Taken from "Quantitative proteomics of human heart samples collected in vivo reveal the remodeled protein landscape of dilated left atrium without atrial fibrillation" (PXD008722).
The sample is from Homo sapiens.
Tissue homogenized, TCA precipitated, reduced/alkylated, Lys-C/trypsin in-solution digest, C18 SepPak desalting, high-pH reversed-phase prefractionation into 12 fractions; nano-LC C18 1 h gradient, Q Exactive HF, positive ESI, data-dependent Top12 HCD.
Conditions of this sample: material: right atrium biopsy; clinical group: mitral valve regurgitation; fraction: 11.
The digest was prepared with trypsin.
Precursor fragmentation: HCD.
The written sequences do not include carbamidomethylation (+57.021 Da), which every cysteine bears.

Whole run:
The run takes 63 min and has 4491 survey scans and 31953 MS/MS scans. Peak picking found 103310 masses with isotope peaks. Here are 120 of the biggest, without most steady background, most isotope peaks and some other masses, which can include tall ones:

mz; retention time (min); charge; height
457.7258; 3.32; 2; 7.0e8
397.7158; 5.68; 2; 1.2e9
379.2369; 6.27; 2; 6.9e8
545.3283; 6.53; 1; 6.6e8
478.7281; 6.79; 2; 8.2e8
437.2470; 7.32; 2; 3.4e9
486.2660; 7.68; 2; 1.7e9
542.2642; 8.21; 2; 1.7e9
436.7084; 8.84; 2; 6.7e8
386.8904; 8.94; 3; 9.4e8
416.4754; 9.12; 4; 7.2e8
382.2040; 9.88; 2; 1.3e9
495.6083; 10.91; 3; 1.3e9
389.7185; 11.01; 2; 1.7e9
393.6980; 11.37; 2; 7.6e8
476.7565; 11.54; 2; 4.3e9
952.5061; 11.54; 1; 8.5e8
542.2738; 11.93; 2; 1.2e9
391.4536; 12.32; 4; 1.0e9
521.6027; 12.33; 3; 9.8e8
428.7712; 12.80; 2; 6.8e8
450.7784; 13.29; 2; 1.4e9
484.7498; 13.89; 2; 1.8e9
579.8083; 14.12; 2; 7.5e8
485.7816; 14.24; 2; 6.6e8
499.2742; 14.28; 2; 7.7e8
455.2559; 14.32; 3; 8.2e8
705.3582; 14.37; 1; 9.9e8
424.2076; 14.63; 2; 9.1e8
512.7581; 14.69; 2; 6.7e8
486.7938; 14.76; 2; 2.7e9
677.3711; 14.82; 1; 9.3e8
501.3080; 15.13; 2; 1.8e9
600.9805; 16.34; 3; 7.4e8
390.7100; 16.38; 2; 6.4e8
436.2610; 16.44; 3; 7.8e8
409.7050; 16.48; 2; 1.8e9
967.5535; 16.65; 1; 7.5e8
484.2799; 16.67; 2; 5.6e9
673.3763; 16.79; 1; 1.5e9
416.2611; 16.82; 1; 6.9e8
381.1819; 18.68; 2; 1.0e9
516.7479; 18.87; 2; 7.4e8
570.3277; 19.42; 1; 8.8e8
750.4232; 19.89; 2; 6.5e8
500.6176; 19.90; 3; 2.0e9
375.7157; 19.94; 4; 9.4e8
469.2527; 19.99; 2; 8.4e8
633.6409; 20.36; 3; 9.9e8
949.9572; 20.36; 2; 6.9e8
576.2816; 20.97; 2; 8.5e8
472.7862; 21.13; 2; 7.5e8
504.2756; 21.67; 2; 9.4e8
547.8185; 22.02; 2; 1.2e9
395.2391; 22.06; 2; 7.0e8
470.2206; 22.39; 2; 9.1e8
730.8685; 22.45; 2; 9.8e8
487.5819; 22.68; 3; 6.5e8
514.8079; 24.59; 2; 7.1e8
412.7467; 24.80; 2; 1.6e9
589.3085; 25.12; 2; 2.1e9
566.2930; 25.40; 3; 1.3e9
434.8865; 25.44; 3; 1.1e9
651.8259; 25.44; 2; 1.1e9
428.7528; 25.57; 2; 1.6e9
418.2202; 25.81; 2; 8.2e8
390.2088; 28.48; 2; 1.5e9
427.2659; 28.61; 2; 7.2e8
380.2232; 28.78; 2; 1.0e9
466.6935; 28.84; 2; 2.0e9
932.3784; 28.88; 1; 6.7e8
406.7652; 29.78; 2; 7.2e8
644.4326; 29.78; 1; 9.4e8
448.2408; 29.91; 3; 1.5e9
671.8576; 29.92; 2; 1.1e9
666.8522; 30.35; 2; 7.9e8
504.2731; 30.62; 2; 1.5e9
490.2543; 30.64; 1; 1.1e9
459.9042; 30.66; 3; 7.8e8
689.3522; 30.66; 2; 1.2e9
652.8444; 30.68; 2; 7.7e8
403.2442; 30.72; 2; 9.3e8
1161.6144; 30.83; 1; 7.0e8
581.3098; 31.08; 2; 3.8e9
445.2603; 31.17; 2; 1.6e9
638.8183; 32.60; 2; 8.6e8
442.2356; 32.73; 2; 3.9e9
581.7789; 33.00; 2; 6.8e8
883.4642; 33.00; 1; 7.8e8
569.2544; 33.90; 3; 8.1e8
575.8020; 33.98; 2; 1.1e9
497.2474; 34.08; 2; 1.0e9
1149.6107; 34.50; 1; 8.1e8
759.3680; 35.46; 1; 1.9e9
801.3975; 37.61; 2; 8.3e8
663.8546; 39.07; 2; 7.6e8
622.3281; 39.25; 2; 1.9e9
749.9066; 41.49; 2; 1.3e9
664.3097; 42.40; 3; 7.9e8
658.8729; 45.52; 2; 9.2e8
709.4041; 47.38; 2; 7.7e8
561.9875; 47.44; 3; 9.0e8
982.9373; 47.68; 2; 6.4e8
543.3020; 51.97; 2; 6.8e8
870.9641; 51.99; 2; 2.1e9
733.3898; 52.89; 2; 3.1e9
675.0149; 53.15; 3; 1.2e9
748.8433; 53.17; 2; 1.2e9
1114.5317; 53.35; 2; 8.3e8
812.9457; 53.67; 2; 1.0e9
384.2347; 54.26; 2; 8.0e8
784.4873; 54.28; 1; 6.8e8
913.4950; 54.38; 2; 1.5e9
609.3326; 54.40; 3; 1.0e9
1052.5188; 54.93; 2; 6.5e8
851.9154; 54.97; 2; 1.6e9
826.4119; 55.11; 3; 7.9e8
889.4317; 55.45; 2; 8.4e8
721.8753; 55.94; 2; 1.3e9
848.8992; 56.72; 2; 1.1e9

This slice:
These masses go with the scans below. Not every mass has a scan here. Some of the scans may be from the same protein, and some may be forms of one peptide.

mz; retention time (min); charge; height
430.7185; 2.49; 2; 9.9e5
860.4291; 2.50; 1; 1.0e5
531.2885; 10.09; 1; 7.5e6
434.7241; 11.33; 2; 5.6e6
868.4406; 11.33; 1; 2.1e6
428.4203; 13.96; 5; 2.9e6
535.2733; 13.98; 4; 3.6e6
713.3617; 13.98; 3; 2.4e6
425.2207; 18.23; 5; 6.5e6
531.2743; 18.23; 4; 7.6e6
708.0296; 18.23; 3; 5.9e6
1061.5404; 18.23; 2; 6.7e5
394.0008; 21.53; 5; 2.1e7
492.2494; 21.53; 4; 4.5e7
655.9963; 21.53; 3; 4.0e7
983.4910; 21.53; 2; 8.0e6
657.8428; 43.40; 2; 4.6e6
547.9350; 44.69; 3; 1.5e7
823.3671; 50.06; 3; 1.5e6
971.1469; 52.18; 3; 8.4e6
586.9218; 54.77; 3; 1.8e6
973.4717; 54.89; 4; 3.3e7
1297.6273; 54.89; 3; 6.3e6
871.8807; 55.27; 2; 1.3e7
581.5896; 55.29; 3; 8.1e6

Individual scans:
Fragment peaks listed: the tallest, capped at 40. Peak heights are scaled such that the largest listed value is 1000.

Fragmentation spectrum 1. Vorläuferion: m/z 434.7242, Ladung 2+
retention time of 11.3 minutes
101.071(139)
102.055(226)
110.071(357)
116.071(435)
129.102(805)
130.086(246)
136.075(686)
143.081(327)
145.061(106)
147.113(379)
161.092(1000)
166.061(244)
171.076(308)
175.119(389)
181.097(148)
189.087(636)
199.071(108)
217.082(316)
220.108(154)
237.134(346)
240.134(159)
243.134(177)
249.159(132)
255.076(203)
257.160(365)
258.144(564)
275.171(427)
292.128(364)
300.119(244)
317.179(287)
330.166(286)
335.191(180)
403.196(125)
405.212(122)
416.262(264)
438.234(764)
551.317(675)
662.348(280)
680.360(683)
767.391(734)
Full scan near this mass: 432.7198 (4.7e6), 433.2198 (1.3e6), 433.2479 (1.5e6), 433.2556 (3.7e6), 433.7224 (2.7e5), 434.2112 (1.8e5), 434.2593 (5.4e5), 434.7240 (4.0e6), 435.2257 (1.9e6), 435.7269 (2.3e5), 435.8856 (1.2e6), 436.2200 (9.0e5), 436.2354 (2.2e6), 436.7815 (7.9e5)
Peptide: TSELYQK - 0.99
Identified fragments: immonium Q at 101.071, immonium E at 102.055, y1-H2O at 129.102, y1-NH3 at 130.086, immonium Y at 136.075, y1 at 147.113, a2 at 161.092, b2-H2O at 171.076, b2 at 189.087, internal SE-H2O at 199.071, internal SE at 217.082, internal EL at 243.134, y2-H2O at 257.160, y2-NH3 at 258.144, y2 at 275.171, internal YQ at 292.128, b3-H2O at 300.119, internal SEL at 330.166, internal LYQ at 405.212, y3 at 438.234, y4 at 551.317, y5-H2O at 662.348, y5 at 680.360, y6 at 767.391

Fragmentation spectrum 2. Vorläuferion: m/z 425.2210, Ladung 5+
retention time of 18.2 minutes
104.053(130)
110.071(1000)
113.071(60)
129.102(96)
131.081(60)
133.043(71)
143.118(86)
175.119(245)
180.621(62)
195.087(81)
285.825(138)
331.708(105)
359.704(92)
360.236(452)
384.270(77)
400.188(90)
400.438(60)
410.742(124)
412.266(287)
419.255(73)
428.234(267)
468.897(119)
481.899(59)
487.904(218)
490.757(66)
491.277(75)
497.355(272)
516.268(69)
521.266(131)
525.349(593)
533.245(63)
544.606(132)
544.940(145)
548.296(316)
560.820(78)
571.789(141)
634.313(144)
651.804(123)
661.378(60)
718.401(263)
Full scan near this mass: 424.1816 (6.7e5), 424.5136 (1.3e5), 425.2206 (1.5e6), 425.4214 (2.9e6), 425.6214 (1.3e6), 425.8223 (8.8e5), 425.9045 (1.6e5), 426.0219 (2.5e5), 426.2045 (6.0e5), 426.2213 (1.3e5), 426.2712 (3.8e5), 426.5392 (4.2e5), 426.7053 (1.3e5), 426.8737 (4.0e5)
Peptide: RALALHGTCTGEHGIGMGKR - 0.99
Identified fragments: immonium M at 104.053, immonium H at 110.071, immonium C(cam) at 133.043, y1 at 175.119, y3^2 at 180.621, internal HG at 195.087, y8^3 at 285.825, b6^2 at 331.708, y7^2 at 359.704, y3 at 360.236, a4 at 384.270, b8^2 at 410.742, b4 at 412.266, y8^2 at 428.234, b13^3 at 468.897, b14^3 at 487.904, b9^2 at 490.757, y4 at 491.277, a5 at 497.355, y10^2 at 521.266, b5 at 525.349, y15^3 at 533.245, b16^3 at 544.606, b16^3 M+1 at 544.940, y5 at 548.296, y11^2 at 571.789, b12^2 at 634.313, y12^2 at 651.804, y6 at 661.378, y7 at 718.401

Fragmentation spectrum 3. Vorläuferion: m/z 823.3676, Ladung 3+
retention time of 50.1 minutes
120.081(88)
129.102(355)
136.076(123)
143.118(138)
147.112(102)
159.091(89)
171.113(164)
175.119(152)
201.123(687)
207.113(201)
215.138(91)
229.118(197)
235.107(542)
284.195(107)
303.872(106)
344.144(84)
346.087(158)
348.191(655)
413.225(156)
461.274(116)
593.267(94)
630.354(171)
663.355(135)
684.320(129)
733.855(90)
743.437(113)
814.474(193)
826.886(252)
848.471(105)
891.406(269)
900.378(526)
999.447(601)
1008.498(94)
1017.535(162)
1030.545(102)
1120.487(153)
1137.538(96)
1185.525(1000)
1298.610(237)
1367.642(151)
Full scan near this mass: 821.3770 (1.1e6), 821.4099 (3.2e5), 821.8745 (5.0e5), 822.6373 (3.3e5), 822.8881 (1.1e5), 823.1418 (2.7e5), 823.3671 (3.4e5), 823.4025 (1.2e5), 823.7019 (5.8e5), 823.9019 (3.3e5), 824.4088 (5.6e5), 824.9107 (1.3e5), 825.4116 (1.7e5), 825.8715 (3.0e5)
Peptide: DIDDDLEGEVTEECGKFGAVNR - 0.99
Identified fragments: immonium F at 120.081, y1 at 175.119, a2 at 201.123, b2 at 229.118, b3 at 344.144, internal DDD at 346.087, y6 at 663.355, y12^2 at 684.320, y13^2 at 733.855, y15^2 at 826.886, y8 at 848.471, y16^2 at 891.406, y9 at 1008.498, y20^2 at 1120.487, y10 at 1137.538, y12 at 1367.642

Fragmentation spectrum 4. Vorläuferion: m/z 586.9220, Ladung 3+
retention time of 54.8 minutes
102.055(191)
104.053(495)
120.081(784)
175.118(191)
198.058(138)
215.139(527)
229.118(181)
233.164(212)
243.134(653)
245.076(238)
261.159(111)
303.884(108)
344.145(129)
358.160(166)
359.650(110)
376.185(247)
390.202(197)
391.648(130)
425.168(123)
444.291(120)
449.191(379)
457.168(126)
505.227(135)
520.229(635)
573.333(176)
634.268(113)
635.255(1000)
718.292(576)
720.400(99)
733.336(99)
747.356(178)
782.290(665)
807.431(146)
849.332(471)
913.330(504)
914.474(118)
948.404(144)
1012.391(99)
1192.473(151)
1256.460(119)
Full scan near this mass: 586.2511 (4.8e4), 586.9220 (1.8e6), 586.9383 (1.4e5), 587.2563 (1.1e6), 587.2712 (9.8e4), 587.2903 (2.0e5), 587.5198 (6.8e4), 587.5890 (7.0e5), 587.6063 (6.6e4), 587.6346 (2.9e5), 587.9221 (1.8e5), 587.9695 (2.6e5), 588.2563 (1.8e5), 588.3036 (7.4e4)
Peptide: IEFLDEVMM[+15.9949]DACNR - 0.99
Identified fragments: immonium E at 102.055, immonium M at 104.053, immonium F at 120.081, y1 at 175.118, a2 at 215.139, internal LD at 229.118, internal FL-CO at 233.164, b2 at 243.134, internal DE at 245.076, internal FL at 261.159, internal DEV at 344.145, internal LDE at 358.160, y6-CH4SO^2 at 359.650, internal FLD at 376.185, b3 at 390.202, y6^2 at 391.648, y7-CH4SO^2 at 425.168, y3 at 449.191, y7^2 at 457.168, internal EFLD at 505.227, y4 at 520.229, y5 at 635.255, y6-CH4SO at 718.292, b6 at 747.356, y6 at 782.290, y7-CH4SO at 849.332, y7 at 913.330, y8-CH4SO at 948.404, y8 at 1012.391, y10-CH4SO at 1192.473, y10 at 1256.460

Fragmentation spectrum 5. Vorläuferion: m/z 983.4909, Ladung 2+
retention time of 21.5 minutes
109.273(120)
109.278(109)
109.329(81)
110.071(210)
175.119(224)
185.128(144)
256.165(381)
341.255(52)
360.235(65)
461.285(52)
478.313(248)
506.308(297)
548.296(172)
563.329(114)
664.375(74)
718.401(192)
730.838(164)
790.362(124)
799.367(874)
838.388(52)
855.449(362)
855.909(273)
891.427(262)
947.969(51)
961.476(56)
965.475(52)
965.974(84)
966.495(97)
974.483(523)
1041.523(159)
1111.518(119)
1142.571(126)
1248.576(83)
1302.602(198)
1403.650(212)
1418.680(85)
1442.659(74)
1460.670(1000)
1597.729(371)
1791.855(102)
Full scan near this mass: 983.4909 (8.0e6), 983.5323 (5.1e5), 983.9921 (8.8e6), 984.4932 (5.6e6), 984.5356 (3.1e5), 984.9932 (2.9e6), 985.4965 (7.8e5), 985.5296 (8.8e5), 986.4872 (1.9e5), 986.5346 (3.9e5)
Relative to scan 2, this peptide measures about 156.10 Da lighter. Recurring here: that scan's y1, y3, y5 and y7. Moved by the same mass: that scan's b4 to 256.165 (b3 here).
Peptide: ALALHGTCTGEHGIGMGKR - 0.99
Identified fragments: immonium H at 110.071, y1 at 175.119, b2 at 185.128, b3 at 256.165, y3 at 360.235, a5 at 478.313, b5 at 506.308, y5 at 548.296, b6 at 563.329, b7 at 664.375, y7 at 718.401, y14^2 at 730.838, y15-H2O^2 at 790.362, y15^2 at 799.367, y16^2 at 855.909, y17^2 at 891.427, y18^2 at 947.969, y9-H2O at 966.495, precursor-H2O^2 at 974.483, y10 at 1041.523, b11 at 1111.518, y11 at 1142.571, b12 at 1248.576, y12 at 1302.602, y13 at 1403.650, b14 at 1418.680, y14-H2O at 1442.659, y14 at 1460.670, y15 at 1597.729, b18 at 1791.855

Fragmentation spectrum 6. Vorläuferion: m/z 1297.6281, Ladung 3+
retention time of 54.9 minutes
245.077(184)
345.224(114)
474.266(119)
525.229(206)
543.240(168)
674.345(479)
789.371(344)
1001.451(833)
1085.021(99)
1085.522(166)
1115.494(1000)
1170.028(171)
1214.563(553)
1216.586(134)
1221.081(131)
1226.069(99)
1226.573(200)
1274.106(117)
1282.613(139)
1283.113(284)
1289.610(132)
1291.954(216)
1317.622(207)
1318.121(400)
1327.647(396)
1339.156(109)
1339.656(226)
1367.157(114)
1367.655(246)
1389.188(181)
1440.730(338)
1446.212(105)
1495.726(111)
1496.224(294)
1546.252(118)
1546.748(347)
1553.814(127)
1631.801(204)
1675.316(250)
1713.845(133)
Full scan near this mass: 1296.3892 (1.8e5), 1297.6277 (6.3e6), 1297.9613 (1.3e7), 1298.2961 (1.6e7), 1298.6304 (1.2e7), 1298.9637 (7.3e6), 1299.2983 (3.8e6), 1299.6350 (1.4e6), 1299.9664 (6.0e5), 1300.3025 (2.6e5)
Peptide: EDLNASGLTGSIVGHVGDGNFHCILLVNPDDAEELGR - 0.99
Identified fragments: b2 at 245.077, y3 at 345.224, y4 at 474.266, b5-H2O at 525.229, b5 at 543.240, y6 at 674.345, y7 at 789.371, y9 at 1001.451, y19^2 at 1085.021, y19^2 M+1 at 1085.522, y10 at 1115.494, y11 at 1214.563, b24^2 at 1226.069, b24^2 M+1 at 1226.573, b25-NH3^2 at 1274.106, b25^2 at 1282.613, b25^2 M+1 at 1283.113, precursor-NH3^3 at 1291.954, y24^2 at 1317.622, y24^2 M+1 at 1318.121, y12 at 1327.647, b26^2 at 1339.156, b26^2 M+1 at 1339.656, y25^2 at 1367.157, y25^2 M+1 at 1367.655, y13 at 1440.730, y28^2 at 1495.726, y28^2 M+1 at 1496.224, y29^2 at 1546.252, y29^2 M+1 at 1546.748, y14 at 1553.814, y15 at 1713.845

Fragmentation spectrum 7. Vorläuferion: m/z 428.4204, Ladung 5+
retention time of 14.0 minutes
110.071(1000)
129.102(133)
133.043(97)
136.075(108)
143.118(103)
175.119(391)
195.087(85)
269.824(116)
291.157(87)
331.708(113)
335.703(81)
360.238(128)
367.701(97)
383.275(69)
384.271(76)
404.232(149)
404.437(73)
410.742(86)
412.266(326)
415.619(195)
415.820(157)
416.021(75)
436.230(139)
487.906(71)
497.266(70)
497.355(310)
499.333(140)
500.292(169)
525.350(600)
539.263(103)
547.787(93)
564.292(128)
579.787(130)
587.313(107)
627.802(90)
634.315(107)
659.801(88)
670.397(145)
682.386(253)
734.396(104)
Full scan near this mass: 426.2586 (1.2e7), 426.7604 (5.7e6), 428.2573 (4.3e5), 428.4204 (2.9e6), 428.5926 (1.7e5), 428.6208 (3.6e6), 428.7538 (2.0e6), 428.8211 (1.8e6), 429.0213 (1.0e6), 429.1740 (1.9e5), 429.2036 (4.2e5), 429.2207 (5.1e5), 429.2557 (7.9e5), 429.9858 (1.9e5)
Against scan 2, this peptide measures about 16.00 Da heavier. Shared peaks include that scan's b4, b5, b6^2, b8^2, b12^2, b14^3, y1 and y3. Moved by the same mass, divided by the ion's charge: scan 2's y5 to 564.292, y7 to 734.396, y7^2 to 367.701, y8^2 to 436.230, y8^3 to 291.157.
Peptide: RALALHGTCTGEHGIGM[+15.9949]GKR - 0.99
Identified fragments: immonium H at 110.071, immonium C(cam) at 133.043, y1 at 175.119, internal HG at 195.087, y8^3 at 291.157, b6^2 at 331.708, y7-CH4SO^2 at 335.703, y3 at 360.238, y7^2 at 367.701, a4 at 384.271, y8-CH4SO^2 at 404.232, b8^2 at 410.742, b4 at 412.266, precursor-CH4SO^5 at 415.619, precursor-CH4SO^5 M+1 at 415.820, precursor-CH4SO^5 M+2 at 416.021, y8^2 at 436.230, b14^3 at 487.906, a5 at 497.355, y5-CH4SO at 500.292, b5 at 525.350, y11-CH4SO^2 at 547.787, y5 at 564.292, y11^2 at 579.787, y12-CH4SO^2 at 627.802, b12^2 at 634.315, y12^2 at 659.801, y7-CH4SO at 670.397, y7 at 734.396

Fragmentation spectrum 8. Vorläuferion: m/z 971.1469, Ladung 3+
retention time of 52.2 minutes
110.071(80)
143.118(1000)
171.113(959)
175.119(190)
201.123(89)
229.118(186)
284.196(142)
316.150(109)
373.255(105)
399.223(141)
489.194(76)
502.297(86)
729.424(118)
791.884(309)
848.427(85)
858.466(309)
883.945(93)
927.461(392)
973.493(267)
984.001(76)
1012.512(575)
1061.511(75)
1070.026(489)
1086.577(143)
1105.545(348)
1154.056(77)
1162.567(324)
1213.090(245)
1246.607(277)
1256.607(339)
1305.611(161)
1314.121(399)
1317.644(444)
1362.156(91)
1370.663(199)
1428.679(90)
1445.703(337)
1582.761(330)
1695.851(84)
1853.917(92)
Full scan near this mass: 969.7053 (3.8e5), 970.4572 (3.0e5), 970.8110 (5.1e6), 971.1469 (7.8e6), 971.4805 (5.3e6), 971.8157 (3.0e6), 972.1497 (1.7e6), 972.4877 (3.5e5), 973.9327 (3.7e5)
Peptide: none found

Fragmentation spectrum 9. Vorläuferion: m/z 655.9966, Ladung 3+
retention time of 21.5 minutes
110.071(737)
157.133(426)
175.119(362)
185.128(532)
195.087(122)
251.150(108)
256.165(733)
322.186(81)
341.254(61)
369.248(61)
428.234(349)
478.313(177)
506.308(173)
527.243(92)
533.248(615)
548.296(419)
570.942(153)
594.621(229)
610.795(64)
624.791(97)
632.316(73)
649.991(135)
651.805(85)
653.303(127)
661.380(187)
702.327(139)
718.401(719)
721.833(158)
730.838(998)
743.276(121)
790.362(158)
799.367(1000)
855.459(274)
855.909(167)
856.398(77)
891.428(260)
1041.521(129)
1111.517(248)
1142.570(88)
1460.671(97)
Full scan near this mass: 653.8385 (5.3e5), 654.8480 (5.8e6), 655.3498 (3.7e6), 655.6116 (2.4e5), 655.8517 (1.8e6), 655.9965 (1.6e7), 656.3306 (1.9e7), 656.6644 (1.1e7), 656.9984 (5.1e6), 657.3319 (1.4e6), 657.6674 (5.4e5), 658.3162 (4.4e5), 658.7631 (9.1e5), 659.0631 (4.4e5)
The same neutral mass as scan 5, at another charge and at about the same time. Recurring here: scan 5's y7, y10, y11, y14, y14^2, y15^2, y16^2 and y17^2.
Peptide: ALALHGTCTGEHGIGMGKR - 0.99
Identified fragments: immonium H at 110.071, a2 at 157.133, y1 at 175.119, b2 at 185.128, internal HG at 195.087, internal LH at 251.150, b3 at 256.165, internal ALH at 322.186, a4 at 341.254, b4 at 369.248, y8^2 at 428.234, a5 at 478.313, b5 at 506.308, y5 at 548.296, y16^3 at 570.942, y17^3 at 594.621, b12^2 at 624.791, y18^3 at 632.316, precursor-H2O^3 at 649.991, y12^2 at 651.805, b13^2 at 653.303, y6 at 661.380, y13^2 at 702.327, y7 at 718.401, y14-H2O^2 at 721.833, y14^2 at 730.838, y15-H2O^2 at 790.362, y15^2 at 799.367, y8 at 855.459, y16^2 at 855.909, y17^2 at 891.428, y10 at 1041.521, b11 at 1111.517, y11 at 1142.570, y14 at 1460.671

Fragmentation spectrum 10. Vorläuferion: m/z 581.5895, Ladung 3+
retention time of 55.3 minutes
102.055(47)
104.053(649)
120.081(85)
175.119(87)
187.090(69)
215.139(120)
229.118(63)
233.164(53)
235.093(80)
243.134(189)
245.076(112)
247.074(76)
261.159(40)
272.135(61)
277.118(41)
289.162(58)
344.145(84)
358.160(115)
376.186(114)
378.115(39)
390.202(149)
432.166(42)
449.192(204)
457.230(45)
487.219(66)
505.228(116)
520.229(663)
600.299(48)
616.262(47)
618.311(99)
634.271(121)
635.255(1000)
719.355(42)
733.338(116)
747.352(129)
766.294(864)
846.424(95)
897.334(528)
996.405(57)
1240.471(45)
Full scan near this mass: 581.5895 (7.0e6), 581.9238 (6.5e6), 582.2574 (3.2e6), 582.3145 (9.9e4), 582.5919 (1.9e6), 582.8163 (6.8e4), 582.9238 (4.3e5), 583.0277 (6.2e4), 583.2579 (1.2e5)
Compared with scan 4, the neutral mass is about 16.00 Da lighter. Recurring here: scan 4's b2, b3, b6, y1, y3, y4 and y5. Moved by the same mass: scan 4's y6 to 766.294, y7 to 897.334, y8 to 996.405, y10 to 1240.471.
Peptide: IEFLDEVMMDACNR - 0.99
Identified fragments: immonium E at 102.055, immonium M at 104.053, immonium F at 120.081, y1 at 175.119, a2 at 215.139, internal LD at 229.118, internal FL-CO at 233.164, b2 at 243.134, internal DE at 245.076, internal MD at 247.074, internal FL at 261.159, y2-NH3 at 272.135, internal EF at 277.118, y2 at 289.162, internal DEV at 344.145, internal LDE at 358.160, internal FLD at 376.186, internal MMD at 378.115, b3 at 390.202, y3-NH3 at 432.166, y3 at 449.192, internal LDEV at 457.230, internal EFLD at 505.228, y4 at 520.229, b5-H2O at 600.299, b5 at 618.311, y5 at 635.255, a6 at 719.355, b6 at 747.352, y6 at 766.294, b7 at 846.424, y7 at 897.334, y8 at 996.405, y10 at 1240.471

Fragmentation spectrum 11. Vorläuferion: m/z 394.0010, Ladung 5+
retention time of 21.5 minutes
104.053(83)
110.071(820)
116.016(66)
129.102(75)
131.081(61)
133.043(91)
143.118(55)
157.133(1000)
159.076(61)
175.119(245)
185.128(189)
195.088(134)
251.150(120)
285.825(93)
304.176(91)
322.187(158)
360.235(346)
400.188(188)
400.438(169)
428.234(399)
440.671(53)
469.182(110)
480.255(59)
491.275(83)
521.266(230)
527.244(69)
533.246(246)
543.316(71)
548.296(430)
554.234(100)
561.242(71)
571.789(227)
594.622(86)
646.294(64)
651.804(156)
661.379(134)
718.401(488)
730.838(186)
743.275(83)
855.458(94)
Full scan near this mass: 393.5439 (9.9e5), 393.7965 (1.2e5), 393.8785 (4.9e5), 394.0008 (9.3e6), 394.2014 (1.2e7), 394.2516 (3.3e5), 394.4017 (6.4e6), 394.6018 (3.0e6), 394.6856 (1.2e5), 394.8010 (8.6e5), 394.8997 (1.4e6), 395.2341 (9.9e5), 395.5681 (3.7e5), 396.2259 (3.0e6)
Same neutral mass as scan 9, in a different charge state and at about the same time. The peaks in common include scan 9's y5, y6, y7, y8, y8^2, y12^2, y14^2 and y17^3.
Peptide: ALALHGTCTGEHGIGMGKR - 0.99
Identified fragments: immonium M at 104.053, immonium H at 110.071, internal GT-CO at 131.081, immonium C(cam) at 133.043, a2 at 157.133, internal GT at 159.076, y1 at 175.119, b2 at 185.128, internal HG at 195.088, internal LH at 251.150, y8^3 at 285.825, internal ALH at 322.187, y3 at 360.235, y8^2 at 428.234, y4 at 491.275, y10^2 at 521.266, y15^3 at 533.246, y5 at 548.296, y11^2 at 571.789, y17^3 at 594.622, y12^2 at 651.804, y6 at 661.379, y7 at 718.401, y14^2 at 730.838, y8 at 855.458

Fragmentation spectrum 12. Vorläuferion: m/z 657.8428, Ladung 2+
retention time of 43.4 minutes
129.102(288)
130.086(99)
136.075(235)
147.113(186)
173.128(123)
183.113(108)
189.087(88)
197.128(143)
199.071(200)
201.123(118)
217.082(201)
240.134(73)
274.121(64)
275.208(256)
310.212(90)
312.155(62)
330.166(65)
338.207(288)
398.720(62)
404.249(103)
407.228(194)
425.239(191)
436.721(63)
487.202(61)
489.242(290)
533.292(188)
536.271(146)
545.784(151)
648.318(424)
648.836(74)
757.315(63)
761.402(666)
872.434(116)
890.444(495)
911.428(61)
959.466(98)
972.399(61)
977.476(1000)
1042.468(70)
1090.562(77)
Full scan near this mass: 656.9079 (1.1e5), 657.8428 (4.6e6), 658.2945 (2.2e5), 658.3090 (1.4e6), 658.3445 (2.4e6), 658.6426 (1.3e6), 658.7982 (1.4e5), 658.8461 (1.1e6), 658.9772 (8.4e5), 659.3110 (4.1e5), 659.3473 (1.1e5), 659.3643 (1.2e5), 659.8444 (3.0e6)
Peptide: [-17.0265]-QLLSELDEEKK - 0.99
Identified fragments: y1-H2O at 129.102, y1-NH3 at 130.086, y1 at 147.113, internal LS-CO at 173.128, internal LS-H2O at 183.113, internal SE-CO at 189.087, a2 at 197.128, internal SE-H2O at 199.071, internal LS at 201.123, internal SE at 217.082, y2 at 275.208, a3 at 310.212, internal LSE-H2O at 312.155, internal LSE at 330.166, b3 at 338.207, y3 at 404.249, b4-H2O at 407.228, b4 at 425.239, y7-H2O^2 at 436.721, internal ELDE at 487.202, y8^2 at 489.242, y4 at 533.292, b5-H2O at 536.271, y9^2 at 545.784, y5 at 648.318, precursor-H2O^2 at 648.836, y6 at 761.402, y7-H2O at 872.434, y7 at 890.444, b8 at 911.428, y8-H2O at 959.466, y8 at 977.476, y9 at 1090.562

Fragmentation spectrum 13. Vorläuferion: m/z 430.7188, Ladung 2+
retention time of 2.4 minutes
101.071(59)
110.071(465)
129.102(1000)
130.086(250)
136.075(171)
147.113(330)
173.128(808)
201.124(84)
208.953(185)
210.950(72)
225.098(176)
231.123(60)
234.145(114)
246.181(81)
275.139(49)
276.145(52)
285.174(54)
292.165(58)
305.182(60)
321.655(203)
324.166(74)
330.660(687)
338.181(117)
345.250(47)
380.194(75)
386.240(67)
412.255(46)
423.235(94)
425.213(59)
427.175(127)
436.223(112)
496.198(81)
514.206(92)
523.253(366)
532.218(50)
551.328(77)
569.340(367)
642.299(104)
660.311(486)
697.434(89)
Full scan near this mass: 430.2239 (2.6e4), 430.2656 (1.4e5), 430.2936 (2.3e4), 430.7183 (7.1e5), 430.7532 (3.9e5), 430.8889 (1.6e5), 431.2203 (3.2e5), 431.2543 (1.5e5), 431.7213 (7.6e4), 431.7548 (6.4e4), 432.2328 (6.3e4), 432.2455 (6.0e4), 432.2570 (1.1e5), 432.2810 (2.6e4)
Peptide: TVHSMASK - 0.99
Identified fragments: immonium H at 110.071, y1-H2O at 129.102, y1-NH3 at 130.086, y1 at 147.113, a2 at 173.128, b2 at 201.124, internal HS at 225.098, y2 at 234.145, y3 at 305.182, y6-H2O^2 at 321.655, internal VHS at 324.166, y6^2 at 330.660, b3 at 338.181, y7^2 at 380.194, b4 at 425.213, internal HSMA at 427.175, y4 at 436.223, y5 at 523.253, y6-H2O at 642.299, y6 at 660.311

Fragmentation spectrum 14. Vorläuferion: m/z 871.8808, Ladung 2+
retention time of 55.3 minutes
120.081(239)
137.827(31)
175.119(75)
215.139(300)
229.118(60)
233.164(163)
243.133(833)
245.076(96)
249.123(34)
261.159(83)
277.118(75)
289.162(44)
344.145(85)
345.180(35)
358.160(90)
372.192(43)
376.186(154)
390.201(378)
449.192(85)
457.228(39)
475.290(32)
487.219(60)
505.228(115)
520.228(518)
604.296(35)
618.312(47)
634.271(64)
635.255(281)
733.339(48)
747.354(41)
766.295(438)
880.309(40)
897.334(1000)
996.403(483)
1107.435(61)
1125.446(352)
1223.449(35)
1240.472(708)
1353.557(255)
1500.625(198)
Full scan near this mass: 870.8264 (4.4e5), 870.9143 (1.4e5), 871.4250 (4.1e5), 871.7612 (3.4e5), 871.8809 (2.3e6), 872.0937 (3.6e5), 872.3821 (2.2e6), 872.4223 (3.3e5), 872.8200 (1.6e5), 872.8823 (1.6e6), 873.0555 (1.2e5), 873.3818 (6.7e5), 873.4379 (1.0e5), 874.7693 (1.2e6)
The same neutral mass as scan 10, in a different charge state and at about the same time. Shared peaks include scan 10's y2, y3, y4, y5, y6, y7, y8 and y10.
Peptide: IEFLDEVMMDACNR - 0.99
Identified fragments: immonium F at 120.081, y1 at 175.119, a2 at 215.139, internal LD at 229.118, internal FL-CO at 233.164, b2 at 243.133, internal DE at 245.076, internal EF-CO at 249.123, internal FL at 261.159, internal EF at 277.118, y2 at 289.162, internal DEV at 344.145, internal LDE at 358.160, b3-H2O at 372.192, internal FLD at 376.186, b3 at 390.201, y3 at 449.192, internal LDEV at 457.228, internal EFLD at 505.228, y4 at 520.228, b5 at 618.312, y5 at 635.255, b6 at 747.354, y6 at 766.295, y7-NH3 at 880.309, y7 at 897.334, y8 at 996.403, y9-H2O at 1107.435, y9 at 1125.446, y10-NH3 at 1223.449, y10 at 1240.472, y11 at 1353.557, y12 at 1500.625

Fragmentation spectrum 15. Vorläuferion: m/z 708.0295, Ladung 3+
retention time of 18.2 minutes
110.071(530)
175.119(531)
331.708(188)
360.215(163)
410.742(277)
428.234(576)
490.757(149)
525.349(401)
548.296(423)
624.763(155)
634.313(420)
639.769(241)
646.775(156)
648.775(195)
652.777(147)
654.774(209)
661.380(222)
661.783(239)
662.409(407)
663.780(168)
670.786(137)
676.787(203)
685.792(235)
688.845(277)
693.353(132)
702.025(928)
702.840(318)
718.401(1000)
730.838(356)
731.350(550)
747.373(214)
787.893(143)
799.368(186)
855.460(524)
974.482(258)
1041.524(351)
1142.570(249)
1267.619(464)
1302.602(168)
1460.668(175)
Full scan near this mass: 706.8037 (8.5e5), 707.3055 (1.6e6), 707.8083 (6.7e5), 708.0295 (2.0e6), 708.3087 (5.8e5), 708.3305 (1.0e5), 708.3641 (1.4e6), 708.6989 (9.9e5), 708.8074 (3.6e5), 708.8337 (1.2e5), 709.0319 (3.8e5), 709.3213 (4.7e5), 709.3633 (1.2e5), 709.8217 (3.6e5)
Same neutral mass as scan 2, in a different charge state and at about the same time. Recurring here: that scan's b8^2, b9^2, b12^2, y1, y5, y6, y7 and y8^2.
Peptide: RALALHGTCTGEHGIGMGKR - 0.99
Identified fragments: immonium H at 110.071, y1 at 175.119, b6^2 at 331.708, b7^2 at 360.215, b8^2 at 410.742, y8^2 at 428.234, b9^2 at 490.757, b5 at 525.349, y5 at 548.296, b12^2 at 634.313, y6 at 661.380, b6 at 662.409, precursor-H2O^3 at 702.025, b13^2 at 702.840, y7 at 718.401, y14^2 at 730.838, b14^2 at 731.350, b15^2 at 787.893, y15^2 at 799.368, y8 at 855.460, b19^2 at 974.482, y10 at 1041.524, y11 at 1142.570, b12 at 1267.619, y12 at 1302.602, y14 at 1460.668

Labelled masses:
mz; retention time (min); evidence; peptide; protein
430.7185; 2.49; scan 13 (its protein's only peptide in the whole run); TVHSMASK; ALPK2 (rests on one peptide)
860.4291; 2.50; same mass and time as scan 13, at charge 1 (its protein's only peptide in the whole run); TVHSMASK; ALPK2 (rests on one peptide)
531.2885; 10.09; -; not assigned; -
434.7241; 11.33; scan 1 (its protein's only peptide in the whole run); TSELYQK; PLBD2 (rests on one peptide)
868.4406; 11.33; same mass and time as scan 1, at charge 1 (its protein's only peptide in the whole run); TSELYQK; PLBD2 (rests on one peptide)
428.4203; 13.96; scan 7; RALALHGTCTGEHGIGM[+15.9949]GKR; LDHD
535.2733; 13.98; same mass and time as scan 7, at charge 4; RALALHGTCTGEHGIGM[+15.9949]GKR; LDHD
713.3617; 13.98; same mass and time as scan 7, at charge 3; RALALHGTCTGEHGIGM[+15.9949]GKR; LDHD
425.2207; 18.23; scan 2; RALALHGTCTGEHGIGMGKR; LDHD
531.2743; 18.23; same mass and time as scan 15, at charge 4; RALALHGTCTGEHGIGMGKR; LDHD
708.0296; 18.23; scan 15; RALALHGTCTGEHGIGMGKR; LDHD
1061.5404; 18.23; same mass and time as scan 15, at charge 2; RALALHGTCTGEHGIGMGKR; LDHD
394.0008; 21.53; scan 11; ALALHGTCTGEHGIGMGKR; LDHD
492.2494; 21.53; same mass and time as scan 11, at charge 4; ALALHGTCTGEHGIGMGKR; LDHD
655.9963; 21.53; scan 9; ALALHGTCTGEHGIGMGKR; LDHD
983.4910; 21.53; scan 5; ALALHGTCTGEHGIGMGKR; LDHD
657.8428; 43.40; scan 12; [-17.0265]-QLLSELDEEKK; SH3KBP1
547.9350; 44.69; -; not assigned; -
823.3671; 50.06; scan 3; DIDDDLEGEVTEECGKFGAVNR; PUF60
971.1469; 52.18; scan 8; not assigned; -
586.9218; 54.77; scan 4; IEFLDEVMM[+15.9949]DACNR; LDHD
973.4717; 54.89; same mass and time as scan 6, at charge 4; EDLNASGLTGSIVGHVGDGNFHCILLVNPDDAEELGR; LDHD
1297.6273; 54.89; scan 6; EDLNASGLTGSIVGHVGDGNFHCILLVNPDDAEELGR; LDHD
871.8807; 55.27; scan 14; IEFLDEVMMDACNR; LDHD
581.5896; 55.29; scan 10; IEFLDEVMMDACNR; LDHD

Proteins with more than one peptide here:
- Scans 2, 4, 5, 6, 7, 9, 10, 11, 14 and 15: 4 peptides of Probable D-lactate dehydrogenase, mitochondrial (LDHD, Q86WU2). These scans cover residues 299-312, 407-443 and 454-473 of its 507 residues.